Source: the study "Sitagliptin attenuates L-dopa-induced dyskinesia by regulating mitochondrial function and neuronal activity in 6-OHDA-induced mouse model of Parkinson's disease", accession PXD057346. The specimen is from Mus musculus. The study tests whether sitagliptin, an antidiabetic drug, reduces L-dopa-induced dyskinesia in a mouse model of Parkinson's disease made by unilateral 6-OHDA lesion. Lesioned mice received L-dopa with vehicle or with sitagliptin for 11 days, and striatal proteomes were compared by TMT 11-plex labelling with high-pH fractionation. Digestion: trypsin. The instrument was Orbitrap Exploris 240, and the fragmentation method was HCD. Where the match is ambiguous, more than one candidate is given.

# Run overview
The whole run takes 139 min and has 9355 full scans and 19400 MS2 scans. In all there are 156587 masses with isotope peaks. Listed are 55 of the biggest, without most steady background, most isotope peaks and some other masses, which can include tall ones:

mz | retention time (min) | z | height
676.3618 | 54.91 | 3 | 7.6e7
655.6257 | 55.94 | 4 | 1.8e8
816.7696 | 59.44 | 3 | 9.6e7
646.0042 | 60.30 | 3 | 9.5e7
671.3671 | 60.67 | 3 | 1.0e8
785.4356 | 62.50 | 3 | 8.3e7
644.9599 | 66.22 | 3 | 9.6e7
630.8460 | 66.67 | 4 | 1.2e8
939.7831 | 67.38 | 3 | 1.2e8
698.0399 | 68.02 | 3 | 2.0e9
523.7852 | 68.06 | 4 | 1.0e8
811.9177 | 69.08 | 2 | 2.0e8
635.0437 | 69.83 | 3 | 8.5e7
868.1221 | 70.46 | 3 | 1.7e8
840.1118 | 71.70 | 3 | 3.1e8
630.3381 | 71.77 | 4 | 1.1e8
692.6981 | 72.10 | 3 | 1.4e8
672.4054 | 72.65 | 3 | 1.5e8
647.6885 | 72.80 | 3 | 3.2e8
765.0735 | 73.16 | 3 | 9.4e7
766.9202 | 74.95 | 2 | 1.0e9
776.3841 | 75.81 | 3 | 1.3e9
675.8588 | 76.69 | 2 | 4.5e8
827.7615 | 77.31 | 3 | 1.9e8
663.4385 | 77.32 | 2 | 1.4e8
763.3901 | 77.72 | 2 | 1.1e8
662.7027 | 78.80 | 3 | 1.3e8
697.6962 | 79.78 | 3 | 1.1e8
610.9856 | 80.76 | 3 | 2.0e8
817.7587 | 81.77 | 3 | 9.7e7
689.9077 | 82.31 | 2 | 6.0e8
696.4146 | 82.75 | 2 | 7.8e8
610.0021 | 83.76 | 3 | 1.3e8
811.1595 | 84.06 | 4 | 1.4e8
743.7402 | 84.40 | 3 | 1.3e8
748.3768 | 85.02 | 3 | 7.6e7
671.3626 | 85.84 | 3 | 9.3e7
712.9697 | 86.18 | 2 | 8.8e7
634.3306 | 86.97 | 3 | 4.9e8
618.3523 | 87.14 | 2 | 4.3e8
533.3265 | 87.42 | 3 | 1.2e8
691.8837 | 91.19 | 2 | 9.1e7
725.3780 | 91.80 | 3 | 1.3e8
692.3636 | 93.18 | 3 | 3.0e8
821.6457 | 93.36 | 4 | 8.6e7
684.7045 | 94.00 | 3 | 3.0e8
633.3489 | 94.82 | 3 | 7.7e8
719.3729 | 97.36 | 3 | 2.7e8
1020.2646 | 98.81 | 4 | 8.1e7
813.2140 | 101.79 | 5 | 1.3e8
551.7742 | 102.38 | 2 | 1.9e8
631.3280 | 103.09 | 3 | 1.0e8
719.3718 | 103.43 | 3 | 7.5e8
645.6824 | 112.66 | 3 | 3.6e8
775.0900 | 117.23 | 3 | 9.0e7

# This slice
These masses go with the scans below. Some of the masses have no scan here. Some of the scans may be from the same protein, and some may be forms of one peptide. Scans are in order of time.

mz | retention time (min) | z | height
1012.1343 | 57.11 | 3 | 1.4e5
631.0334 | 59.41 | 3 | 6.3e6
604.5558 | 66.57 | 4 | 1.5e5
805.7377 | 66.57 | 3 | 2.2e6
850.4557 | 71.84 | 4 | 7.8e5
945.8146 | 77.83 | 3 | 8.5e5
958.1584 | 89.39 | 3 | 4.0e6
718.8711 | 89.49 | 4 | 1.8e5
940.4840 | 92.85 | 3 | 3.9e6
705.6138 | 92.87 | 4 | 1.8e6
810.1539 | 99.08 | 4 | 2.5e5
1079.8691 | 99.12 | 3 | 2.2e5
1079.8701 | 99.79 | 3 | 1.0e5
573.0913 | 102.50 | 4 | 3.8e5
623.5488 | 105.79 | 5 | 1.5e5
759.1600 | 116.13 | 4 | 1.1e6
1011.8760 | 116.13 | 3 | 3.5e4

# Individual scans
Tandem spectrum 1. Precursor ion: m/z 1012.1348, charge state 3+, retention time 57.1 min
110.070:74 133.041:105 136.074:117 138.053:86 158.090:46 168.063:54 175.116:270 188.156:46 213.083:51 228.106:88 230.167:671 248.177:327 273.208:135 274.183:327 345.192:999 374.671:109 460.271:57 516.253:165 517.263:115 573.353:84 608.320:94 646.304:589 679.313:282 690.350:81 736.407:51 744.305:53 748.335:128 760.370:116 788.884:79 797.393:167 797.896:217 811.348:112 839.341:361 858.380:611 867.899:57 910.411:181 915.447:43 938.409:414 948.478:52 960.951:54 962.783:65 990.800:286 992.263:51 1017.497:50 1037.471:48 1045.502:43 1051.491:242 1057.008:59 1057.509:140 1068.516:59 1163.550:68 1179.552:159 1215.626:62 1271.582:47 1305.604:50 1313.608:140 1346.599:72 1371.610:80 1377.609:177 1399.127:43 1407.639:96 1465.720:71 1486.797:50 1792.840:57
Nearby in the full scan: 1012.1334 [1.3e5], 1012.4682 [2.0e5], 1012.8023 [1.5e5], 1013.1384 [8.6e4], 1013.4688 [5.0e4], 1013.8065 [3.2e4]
Best hit: [TMT6plex]-N[Deamidated]GNYC[Carbamidomethyl]VLQM[Oxidation]DQSYK[TMT6plex]PDENEVR
Estimated probability: 99%
Peaks accounted for: 175.116: y1, 274.183: y2, 517.263: y4, 646.304: y5, 858.380: y7, 1215.626: y8, 608.320: y8^2+, 1465.720: y10, 797.393: y11^2+, 345.192: b1, 516.253: b3, 679.313: b4, 839.341: b5, 938.409: b6, 1051.491: b7, 1179.552: b8, 158.090: y1-NH3, 744.305: y6-NH3, 788.884: y11-NH3^2+, 1377.609: b10-CH4SO, 811.348: a5, 910.411: a6, 990.800: p-CH4SO^3+, 213.083: int. PD, 736.407: int. QSYK[TMT6plex], 133.041: C(cam) immonium, 136.074: Y immonium, 230.167: tag ion, 797.896: y11^2+ M+1

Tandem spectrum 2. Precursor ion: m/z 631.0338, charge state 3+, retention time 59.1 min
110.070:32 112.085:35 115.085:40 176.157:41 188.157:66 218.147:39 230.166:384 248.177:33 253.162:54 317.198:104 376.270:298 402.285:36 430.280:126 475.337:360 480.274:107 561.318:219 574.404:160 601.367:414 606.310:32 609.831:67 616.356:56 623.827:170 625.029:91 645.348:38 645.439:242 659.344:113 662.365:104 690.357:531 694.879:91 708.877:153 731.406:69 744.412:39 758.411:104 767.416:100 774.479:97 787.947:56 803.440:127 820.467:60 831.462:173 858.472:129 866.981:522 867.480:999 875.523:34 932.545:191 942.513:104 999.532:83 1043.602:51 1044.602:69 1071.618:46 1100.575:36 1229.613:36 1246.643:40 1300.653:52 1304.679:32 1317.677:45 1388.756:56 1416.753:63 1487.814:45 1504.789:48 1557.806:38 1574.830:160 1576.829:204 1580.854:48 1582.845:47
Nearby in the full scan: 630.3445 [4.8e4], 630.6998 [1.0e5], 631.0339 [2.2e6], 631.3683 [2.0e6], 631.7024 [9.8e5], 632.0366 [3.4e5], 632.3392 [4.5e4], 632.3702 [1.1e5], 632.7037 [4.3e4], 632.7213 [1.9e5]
Best hit: [TMT6plex]-SLMELRGTEAVVK[TMT6plex]
Estimated probability: 99%
Peaks accounted for: 376.270: y1, 475.337: y2, 574.404: y3, 645.439: y4, 774.479: y5, 875.523: y6, 932.545: y7, 601.367: y9^2+, 731.406: y11^2+, 787.947: y12^2+, 317.198: b1, 430.280: b2, 561.318: b3, 690.357: b4, 803.440: b5, 480.274: b6^2+, 1246.643: b9, 623.827: b9^2+, 1317.677: b10, 659.344: b10^2+, 1416.753: b11, 708.877: b11^2+, 758.411: b12^2+, 1071.618: y8-NH3, 942.513: b6-NH3, 999.532: b7-NH3, 1100.575: b8-NH3, 1229.613: b9-NH3, 1300.653: b10-NH3, 402.285: a2, 662.365: a4, 1388.756: a11, 625.029: p-H2O^3+, 112.085: R-NH3 immonium, 230.166: tag ion

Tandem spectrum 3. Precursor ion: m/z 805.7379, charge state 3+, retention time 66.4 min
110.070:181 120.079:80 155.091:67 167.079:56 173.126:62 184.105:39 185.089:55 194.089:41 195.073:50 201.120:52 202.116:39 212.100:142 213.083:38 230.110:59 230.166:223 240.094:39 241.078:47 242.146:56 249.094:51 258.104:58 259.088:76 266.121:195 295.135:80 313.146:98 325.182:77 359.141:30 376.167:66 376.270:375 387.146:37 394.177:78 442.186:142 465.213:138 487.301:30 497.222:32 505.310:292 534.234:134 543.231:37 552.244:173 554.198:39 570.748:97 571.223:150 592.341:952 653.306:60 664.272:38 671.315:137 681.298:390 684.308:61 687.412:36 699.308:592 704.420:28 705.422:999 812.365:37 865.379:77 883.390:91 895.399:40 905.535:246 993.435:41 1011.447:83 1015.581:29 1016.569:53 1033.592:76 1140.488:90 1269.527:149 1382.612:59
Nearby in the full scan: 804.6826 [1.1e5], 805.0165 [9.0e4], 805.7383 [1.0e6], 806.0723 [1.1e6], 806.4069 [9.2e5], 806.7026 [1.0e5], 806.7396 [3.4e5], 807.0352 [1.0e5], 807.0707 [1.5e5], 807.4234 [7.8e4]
Best hit: HQQASFPSQEELQTVISEK[TMT6plex]
Estimated probability: 99%
Peaks accounted for: 376.270: y1, 505.310: y2, 592.341: y3, 705.422: y4, 905.535: y6, 1033.592: y7, 266.121: b2, 394.177: b3, 465.213: b4, 552.244: b5, 699.308: b6, 883.390: b8, 1011.447: b9, 1140.488: b10, 570.748: b10^2+, 1269.527: b11, 1382.612: b12, 487.301: y2-H2O, 687.412: y4-H2O, 1015.581: y7-H2O, 1016.569: y7-NH3, 249.094: b2-NH3, 376.167: b3-H2O, 534.234: b5-H2O, 681.298: b6-H2O, 865.379: b8-H2O, 993.435: b9-H2O, 497.222: b9-H2O^2+, 671.315: a6, 167.079: int. PS-H2O, 173.126: int. TV-CO, 185.089: int. PS, 201.120: int. TV, 202.116: int. QT-CO, 212.100: int. QT-H2O, 230.110: int. QT, 240.094: int. QE-H2O, 241.078: int. EE-H2O, 242.146: int. LQ, 258.104: int. QE, 259.088: int. EE, 295.135: int. PSQ-H2O, 313.146: int. PSQ, 387.146: int. QEE, 442.186: int. PSQE, 571.223: int. PSQEE, 684.308: int. PSQEEL, 110.070: H immonium, 120.079: F immonium, 230.166: tag ion

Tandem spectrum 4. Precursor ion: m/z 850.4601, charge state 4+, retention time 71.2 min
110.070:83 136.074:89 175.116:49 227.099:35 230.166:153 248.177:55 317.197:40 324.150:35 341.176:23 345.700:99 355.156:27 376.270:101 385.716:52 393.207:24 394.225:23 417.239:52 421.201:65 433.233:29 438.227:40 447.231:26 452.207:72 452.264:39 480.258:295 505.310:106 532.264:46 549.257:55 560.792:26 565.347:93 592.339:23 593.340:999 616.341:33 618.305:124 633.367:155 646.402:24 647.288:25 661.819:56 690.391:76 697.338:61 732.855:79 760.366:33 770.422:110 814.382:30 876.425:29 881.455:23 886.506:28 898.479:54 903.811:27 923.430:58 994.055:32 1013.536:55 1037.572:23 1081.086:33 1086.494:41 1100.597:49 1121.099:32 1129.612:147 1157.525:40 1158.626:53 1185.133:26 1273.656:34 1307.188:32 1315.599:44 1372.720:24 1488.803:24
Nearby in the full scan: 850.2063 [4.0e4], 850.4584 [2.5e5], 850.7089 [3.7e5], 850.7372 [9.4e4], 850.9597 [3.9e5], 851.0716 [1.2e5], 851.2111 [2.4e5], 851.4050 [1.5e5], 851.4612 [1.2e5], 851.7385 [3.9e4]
Best hit: [TMT6plex]-SYLPPPEQPSSGSLK[TMT6plex]VDFLQHQEK[TMT6plex]
Estimated probability: 99%
Peaks accounted for: 376.270: y1, 505.310: y2, 633.367: y3, 770.422: y4, 385.716: y4^2+, 898.479: y5, 1158.626: y7, 1273.656: y8, 1372.720: y9, 994.055: y13^2+, 1037.572: y14^2+, 1081.086: y15^2+, 1129.612: y16^2+, 903.811: y20^3+, 317.197: b1, 480.258: b2, 593.340: b3, 690.391: b4, 1013.536: b7, 1121.099: b17^2+, 616.341: y3-NH3, 881.455: y5-NH3, 1185.133: y17-NH3^2+, 452.264: a2, 565.347: a3, 227.099: int. PE, 324.150: int. PPE, 355.156: int. PEQ, 421.201: int. PPPE, 452.207: int. PPEQ, 549.257: int. PPPEQ, 110.070: H immonium, 136.074: Y immonium, 230.166: tag ion

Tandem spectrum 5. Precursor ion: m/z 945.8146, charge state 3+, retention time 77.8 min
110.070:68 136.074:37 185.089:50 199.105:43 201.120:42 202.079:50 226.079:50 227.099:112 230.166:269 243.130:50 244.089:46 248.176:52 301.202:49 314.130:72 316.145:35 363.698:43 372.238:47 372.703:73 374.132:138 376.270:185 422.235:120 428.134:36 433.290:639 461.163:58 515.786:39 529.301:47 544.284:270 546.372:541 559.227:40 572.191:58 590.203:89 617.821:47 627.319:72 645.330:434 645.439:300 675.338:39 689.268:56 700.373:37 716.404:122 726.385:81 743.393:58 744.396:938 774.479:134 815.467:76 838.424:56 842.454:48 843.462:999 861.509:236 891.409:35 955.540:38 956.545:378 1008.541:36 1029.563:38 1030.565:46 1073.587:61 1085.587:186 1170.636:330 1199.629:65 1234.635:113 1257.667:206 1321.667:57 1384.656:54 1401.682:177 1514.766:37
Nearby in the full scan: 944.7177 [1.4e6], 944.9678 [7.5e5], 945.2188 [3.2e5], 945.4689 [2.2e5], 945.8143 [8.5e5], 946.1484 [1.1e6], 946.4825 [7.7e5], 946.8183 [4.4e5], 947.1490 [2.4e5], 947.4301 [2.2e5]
Best hit: [TMT6plex]-AAGDTVVIENSDISPEM[Oxidation]SEVIGK[TMT6plex]
Estimated probability: 99%
Peaks accounted for: 376.270: y1, 433.290: y2, 546.372: y3, 645.439: y4, 774.479: y5, 861.509: y6, 1008.541: y7, 1234.635: y9, 617.821: y9^2+, 1321.667: y10, 301.202: b1, 372.238: b2, 544.284: b4, 645.330: b5, 744.396: b6, 843.462: b7, 956.545: b8, 1085.587: b9, 1199.629: b10, 1401.682: b12, 1514.766: b13, 1073.587: y8-CH4SO, 1170.636: y9-CH4SO, 1257.667: y10-CH4SO, 627.319: b5-H2O, 726.385: b6-H2O, 1384.656: b12-NH3, 716.404: a6, 815.467: a7, 185.089: int. SP, 199.105: int. PE-CO, 201.120: int. TV, 202.079: int. NS, 226.079: int. EN-H2O, 227.099: int. PE, 243.130: int. IE, 244.089: int. EN, 314.130: int. SPE, 316.145: int. DTV, 374.132: int. PEM[Oxidation], 461.163: int. SPEM[Oxidation], 590.203: int. PEM[Oxidation]SE, 689.268: int. PEM[Oxidation]SEV, 230.166: tag ion

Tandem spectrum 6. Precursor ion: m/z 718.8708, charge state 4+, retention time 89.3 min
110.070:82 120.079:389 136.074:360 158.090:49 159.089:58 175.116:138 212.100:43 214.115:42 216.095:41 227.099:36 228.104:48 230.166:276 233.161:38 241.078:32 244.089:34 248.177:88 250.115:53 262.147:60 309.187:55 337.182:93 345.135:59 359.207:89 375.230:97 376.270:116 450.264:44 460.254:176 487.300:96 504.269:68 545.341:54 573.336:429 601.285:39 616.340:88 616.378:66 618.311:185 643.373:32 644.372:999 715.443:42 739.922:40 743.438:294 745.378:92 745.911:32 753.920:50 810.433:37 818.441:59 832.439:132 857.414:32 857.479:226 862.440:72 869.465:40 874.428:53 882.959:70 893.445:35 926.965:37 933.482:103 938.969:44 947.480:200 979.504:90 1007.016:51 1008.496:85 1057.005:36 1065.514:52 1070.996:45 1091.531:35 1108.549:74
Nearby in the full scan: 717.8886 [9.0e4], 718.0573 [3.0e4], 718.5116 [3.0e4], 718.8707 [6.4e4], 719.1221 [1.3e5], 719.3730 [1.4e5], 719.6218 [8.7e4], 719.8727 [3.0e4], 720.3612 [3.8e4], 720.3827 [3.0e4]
Best hit: [TMT6plex]-ETLAVNYEK[TMT6plex]EEEFLTNELSR
Estimated probability: 99%
Peaks accounted for: 175.116: y1, 262.147: y2, 375.230: y3, 504.269: y4, 618.311: y5, 832.439: y7, 979.504: y8, 1108.549: y9, 862.440: y12^2+, 926.965: y13^2+, 1008.496: y14^2+, 1065.514: y15^2+, 359.207: b1, 460.254: b2, 573.336: b3, 644.372: b4, 743.438: b5, 857.479: b6, 753.920: b9^2+, 818.441: b10^2+, 882.959: b11^2+, 947.480: b12^2+, 158.090: y1-NH3, 601.285: y5-NH3, 1057.005: y15-NH3^2+, 938.969: b12-NH3^2+, 545.341: a3, 616.378: a4, 715.443: a5, 214.115: int. VN, 216.095: int. TN, 244.089: int. NE, 345.135: int. TNE, 487.300: int. EK[TMT6plex], 616.340: int. EK[TMT6plex]E, 745.378: int. EK[TMT6plex]EE, 120.079: F immonium, 136.074: Y immonium, 230.166: tag ion

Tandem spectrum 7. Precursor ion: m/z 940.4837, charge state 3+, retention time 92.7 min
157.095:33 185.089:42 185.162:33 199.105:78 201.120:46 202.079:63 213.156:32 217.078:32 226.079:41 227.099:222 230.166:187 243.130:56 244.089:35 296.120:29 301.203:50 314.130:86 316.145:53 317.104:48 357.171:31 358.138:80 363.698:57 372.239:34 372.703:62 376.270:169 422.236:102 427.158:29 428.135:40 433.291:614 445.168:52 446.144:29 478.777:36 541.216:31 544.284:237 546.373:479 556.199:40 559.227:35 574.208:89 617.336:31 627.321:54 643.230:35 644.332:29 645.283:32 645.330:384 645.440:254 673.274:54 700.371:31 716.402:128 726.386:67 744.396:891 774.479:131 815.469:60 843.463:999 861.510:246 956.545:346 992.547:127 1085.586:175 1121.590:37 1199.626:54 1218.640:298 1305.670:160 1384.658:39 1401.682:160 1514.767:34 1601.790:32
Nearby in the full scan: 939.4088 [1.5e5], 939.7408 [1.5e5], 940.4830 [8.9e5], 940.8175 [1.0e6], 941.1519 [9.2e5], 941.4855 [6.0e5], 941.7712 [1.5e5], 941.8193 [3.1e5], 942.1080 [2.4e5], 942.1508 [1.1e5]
Compared with scan 5, the neutral mass is about 15.99 Da lighter. Shared peaks include scan 5's b12, b13, y1, y2, y3, y4, y5 and y6. Moved by the same mass: that scan's y7 to 992.547, y9 to 1218.640, y10 to 1305.670.
Best hit: [TMT6plex]-AAGDTVVIENSDISPEMSEVIGK[TMT6plex]
Estimated probability: 99%
Peaks accounted for: 376.270: y1, 433.291: y2, 546.373: y3, 645.440: y4, 774.479: y5, 861.510: y6, 992.547: y7, 1121.590: y8, 1218.640: y9, 1305.670: y10, 301.203: b1, 372.239: b2, 544.284: b4, 645.330: b5, 744.396: b6, 843.463: b7, 956.545: b8, 1085.586: b9, 1199.626: b10, 1401.682: b12, 1514.767: b13, 1601.790: b14, 644.332: y10-H2O^2+, 627.321: b5-H2O, 726.386: b6-H2O, 1384.658: b12-NH3, 617.336: a5, 716.402: a6, 815.469: a7, 157.095: int. SP-CO, 185.089: int. SP, 185.162: int. VI-CO, 199.105: int. PE-CO, 201.120: int. TV, 202.079: int. NS, 213.156: int. VI, 217.078: int. DT, 226.079: int. EN-H2O, 227.099: int. PE, 243.130: int. IE, 244.089: int. EN, 296.120: int. SPE-H2O, 314.130: int. SPE, 316.145: int. DTV, 317.104: int. NSD, 357.171: int. IEN, 358.138: int. PEM, 445.168: int. SPEM, 446.144: int. ENSD, 574.208: int. PEMSE, 673.274: int. PEMSEV, 230.166: tag ion

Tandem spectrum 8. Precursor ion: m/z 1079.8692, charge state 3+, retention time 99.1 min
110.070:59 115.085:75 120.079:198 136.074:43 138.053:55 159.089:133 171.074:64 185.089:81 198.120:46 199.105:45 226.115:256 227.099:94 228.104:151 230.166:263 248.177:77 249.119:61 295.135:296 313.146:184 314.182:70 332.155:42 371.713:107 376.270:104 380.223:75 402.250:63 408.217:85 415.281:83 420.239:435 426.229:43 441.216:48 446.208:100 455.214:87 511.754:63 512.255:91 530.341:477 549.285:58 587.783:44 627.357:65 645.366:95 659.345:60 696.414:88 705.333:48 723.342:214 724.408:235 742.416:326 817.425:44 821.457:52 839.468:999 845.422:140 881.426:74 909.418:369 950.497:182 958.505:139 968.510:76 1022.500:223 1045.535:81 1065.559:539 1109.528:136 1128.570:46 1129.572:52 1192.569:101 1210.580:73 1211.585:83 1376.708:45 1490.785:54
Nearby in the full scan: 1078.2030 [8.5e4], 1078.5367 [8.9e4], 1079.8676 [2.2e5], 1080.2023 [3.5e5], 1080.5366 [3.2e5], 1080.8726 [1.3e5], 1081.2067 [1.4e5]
Best hit: [TMT6plex]-TAM[Oxidation]SSWLSTFTTSTPQSLPEPPN[Deamidated]GK[TMT6plex]P
Estimated probability: 99%
Peaks accounted for: 530.341: y3, 645.366: y4, 742.416: y5, 371.713: y5^2+, 839.468: y6, 420.239: y6^2+, 968.510: y7, 1065.559: y8, 1490.785: y12, 402.250: b2, 549.285: b3, 723.342: b5, 909.418: b6, 1022.500: b7, 1109.528: b8, 1210.580: b9, 627.357: y4-H2O, 950.497: y7-H2O, 1376.708: y11-NH3, 659.345: b5-CH4SO, 705.333: b5-H2O, 845.422: b6-CH4SO, 958.505: b7-CH4SO, 1045.535: b8-CH4SO, 1192.569: b9-H2O, 881.426: a6, 198.120: int. PQ-CO, 199.105: int. TP, 226.115: int. PQ, 227.099: int. PE, 249.119: int. TF, 295.135: int. PQS-H2O, 313.146: int. PQS, 415.281: int. GK[TMT6plex], 426.229: int. PQSL, 724.408: int. PPN[Deamidated]GK[TMT6plex], 120.079: F immonium, 159.089: W immonium, 230.166: tag ion, 1211.585: b9 M+1

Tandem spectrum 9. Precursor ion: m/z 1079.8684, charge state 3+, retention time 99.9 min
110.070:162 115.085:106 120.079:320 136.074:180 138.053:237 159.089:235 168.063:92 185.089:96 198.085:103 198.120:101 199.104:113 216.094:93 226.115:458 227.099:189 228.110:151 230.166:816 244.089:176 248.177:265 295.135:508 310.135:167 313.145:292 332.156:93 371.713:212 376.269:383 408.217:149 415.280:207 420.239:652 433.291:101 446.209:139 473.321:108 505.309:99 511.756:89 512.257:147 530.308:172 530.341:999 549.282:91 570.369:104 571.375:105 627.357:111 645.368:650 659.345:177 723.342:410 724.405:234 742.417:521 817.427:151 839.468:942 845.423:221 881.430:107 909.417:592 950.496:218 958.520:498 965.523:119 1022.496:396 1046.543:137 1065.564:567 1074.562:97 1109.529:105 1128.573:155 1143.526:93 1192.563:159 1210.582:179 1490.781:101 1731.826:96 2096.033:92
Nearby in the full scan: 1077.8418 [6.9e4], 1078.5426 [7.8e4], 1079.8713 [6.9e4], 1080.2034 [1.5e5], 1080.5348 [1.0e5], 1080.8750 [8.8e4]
Same precursor as scan 8. The peaks in common include scan 8's y3, y4, y5, y5^2+, y6, y6^2+, y8 and y12.
Best hit: [TMT6plex]-TAM[Oxidation]SSWLSTFTTSTPQSLPEPPN[Deamidated]GK[TMT6plex]P
Estimated probability: 90%
Peaks accounted for: 473.321: y2, 530.341: y3, 645.368: y4, 742.417: y5, 371.713: y5^2+, 839.468: y6, 420.239: y6^2+, 1065.564: y8, 1490.781: y12, 549.282: b3, 723.342: b5, 909.417: b6, 1022.496: b7, 1109.529: b8, 1210.582: b9, 627.357: y4-H2O, 950.496: y7-H2O, 659.345: b5-CH4SO, 845.423: b6-CH4SO, 1192.563: b9-H2O, 881.430: a6, 198.085: int. QS-H2O, 198.120: int. PQ-CO, 199.104: int. TP, 216.094: int. QS, 226.115: int. PQ, 227.099: int. PE, 295.135: int. PQS-H2O, 310.135: int. PPN[Deamidated], 313.145: int. PQS, 415.280: int. GK[TMT6plex], 530.308: int. N[Deamidated]GK[TMT6plex], 724.405: int. PPN[Deamidated]GK[TMT6plex], 120.079: F immonium, 159.089: W immonium, 230.166: tag ion

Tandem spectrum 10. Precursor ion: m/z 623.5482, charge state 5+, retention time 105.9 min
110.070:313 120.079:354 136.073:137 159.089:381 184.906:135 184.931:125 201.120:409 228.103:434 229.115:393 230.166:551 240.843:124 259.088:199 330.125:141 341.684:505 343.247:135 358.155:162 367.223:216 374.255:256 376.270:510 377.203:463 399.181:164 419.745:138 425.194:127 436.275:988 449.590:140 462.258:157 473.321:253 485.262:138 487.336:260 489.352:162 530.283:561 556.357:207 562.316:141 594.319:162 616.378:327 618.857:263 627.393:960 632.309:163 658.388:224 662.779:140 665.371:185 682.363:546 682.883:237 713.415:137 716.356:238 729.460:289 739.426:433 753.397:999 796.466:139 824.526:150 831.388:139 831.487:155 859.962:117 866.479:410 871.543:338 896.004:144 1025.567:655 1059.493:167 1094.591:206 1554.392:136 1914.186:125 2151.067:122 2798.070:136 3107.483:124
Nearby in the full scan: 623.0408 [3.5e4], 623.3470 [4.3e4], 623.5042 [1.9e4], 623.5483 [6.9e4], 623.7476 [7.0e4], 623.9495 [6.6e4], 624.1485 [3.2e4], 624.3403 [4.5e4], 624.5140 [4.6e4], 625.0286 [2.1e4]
Best hit: [TMT6plex]-HLSDAIVEVEEALIQIHDPELRK[TMT6plex] picked at isotope +1
Estimated probability: 99%
Peaks accounted for: 376.270: y1, 871.543: y5, 436.275: y5^2+, 562.316: y7^2+, 618.857: y8^2+, 682.883: y9^2+, 739.426: y10^2+, 831.487: y12^2+, 896.004: y13^2+, 367.223: b1, 682.363: b4, 341.684: b4^2+, 753.397: b5, 377.203: b5^2+, 866.479: b6, 1094.591: b8, 330.125: int. EEA, 358.155: int. EVE, 110.070: H immonium, 230.166: tag ion

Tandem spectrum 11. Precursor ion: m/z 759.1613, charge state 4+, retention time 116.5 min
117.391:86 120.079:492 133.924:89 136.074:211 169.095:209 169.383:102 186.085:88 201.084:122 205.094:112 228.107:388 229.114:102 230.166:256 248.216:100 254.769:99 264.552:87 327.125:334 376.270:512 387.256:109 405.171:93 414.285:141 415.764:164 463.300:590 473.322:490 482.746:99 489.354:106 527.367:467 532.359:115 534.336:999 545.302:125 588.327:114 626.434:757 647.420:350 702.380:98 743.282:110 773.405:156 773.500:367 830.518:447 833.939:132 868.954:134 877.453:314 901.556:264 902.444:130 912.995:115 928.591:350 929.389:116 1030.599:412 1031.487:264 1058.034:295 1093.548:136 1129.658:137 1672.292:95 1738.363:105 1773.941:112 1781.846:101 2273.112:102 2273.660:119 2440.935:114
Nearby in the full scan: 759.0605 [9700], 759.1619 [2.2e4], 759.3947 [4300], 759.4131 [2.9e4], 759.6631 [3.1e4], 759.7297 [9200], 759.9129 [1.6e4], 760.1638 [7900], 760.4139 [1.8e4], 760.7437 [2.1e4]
Best hit: [TMT6plex]-ALIVFGAEVDTPNDFGETPALIASK[TMT6plex]
Estimated probability: 99%
Peaks accounted for: 376.270: y1, 463.300: y2, 534.336: y3, 647.420: y4, 928.591: y7, 414.285: b2, 527.367: b3, 626.434: b4, 773.500: b5, 830.518: b6, 901.556: b7, 1030.599: b8, 1129.658: b9, 1058.034: y18-H2O^2+, 1093.548: y19-H2O^2+, 169.095: int. PA, 201.084: int. AE, 205.094: int. FG, 229.114: int. EV, 327.125: int. PND, 405.171: int. FGAE, 120.079: F immonium, 230.166: tag ion

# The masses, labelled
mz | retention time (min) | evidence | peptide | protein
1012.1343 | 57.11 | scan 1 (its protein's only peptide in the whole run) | [TMT6plex]-N[Deamidated]GNYC[Carbamidomethyl]VLQM[Oxidation]DQSYK[TMT6plex]PDENEVR | Atic (rests on one peptide)
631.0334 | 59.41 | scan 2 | [TMT6plex]-SLMELRGTEAVVK[TMT6plex] | Atp2b2
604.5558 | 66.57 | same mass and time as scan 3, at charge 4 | HQQASFPSQEELQTVISEK[TMT6plex] | Ktn1
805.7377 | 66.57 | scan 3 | HQQASFPSQEELQTVISEK[TMT6plex] | Ktn1
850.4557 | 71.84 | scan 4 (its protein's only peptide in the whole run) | [TMT6plex]-SYLPPPEQPSSGSLK[TMT6plex]VDFLQHQEK[TMT6plex] | Rbm26 (rests on one peptide)
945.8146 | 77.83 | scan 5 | [TMT6plex]-AAGDTVVIENSDISPEM[Oxidation]SEVIGK[TMT6plex] | a variant or close relative of Ktn1
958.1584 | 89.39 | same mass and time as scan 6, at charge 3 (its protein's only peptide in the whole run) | [TMT6plex]-ETLAVNYEK[TMT6plex]EEEFLTNELSR | Ccdc6 (rests on one peptide)
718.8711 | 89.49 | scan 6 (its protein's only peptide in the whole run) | [TMT6plex]-ETLAVNYEK[TMT6plex]EEEFLTNELSR | Ccdc6 (rests on one peptide)
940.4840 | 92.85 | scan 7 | [TMT6plex]-AAGDTVVIENSDISPEMSEVIGK[TMT6plex] | a variant or close relative of Ktn1
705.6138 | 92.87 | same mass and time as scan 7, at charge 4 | [TMT6plex]-AAGDTVVIENSDISPEMSEVIGK[TMT6plex] | a variant or close relative of Ktn1
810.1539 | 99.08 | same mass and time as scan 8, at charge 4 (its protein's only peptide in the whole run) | [TMT6plex]-TAM[Oxidation]SSWLSTFTTSTPQSLPEPPN[Deamidated]GK[TMT6plex]P | Avl9 (rests on one peptide)
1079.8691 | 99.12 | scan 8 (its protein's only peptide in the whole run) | [TMT6plex]-TAM[Oxidation]SSWLSTFTTSTPQSLPEPPN[Deamidated]GK[TMT6plex]P | Avl9 (rests on one peptide)
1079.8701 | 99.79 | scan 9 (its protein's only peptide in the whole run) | [TMT6plex]-TAM[Oxidation]SSWLSTFTTSTPQSLPEPPN[Deamidated]GK[TMT6plex]P | Avl9 (rests on one peptide)
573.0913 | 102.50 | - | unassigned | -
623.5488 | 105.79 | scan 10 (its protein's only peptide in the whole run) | [TMT6plex]-HLSDAIVEVEEALIQIHDPELRK[TMT6plex] picked at isotope +1 | Avl9 (rests on one peptide)
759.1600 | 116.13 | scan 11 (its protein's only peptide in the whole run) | [TMT6plex]-ALIVFGAEVDTPNDFGETPALIASK[TMT6plex] | Pla2g6 (rests on one peptide)
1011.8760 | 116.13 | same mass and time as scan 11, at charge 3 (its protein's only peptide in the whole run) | [TMT6plex]-ALIVFGAEVDTPNDFGETPALIASK[TMT6plex] | Pla2g6 (rests on one peptide)

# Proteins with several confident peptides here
- Scans 3, 5 and 7: 2 peptides of Kinectin (Ktn1, Q61595) or of its close relatives.
- Scans 8, 9 and 10: 2 peptides of Late secretory pathway protein AVL9 homolog (Avl9, Q80U56). These scans cover residues 444-466 and 624-649 of its 649 residues.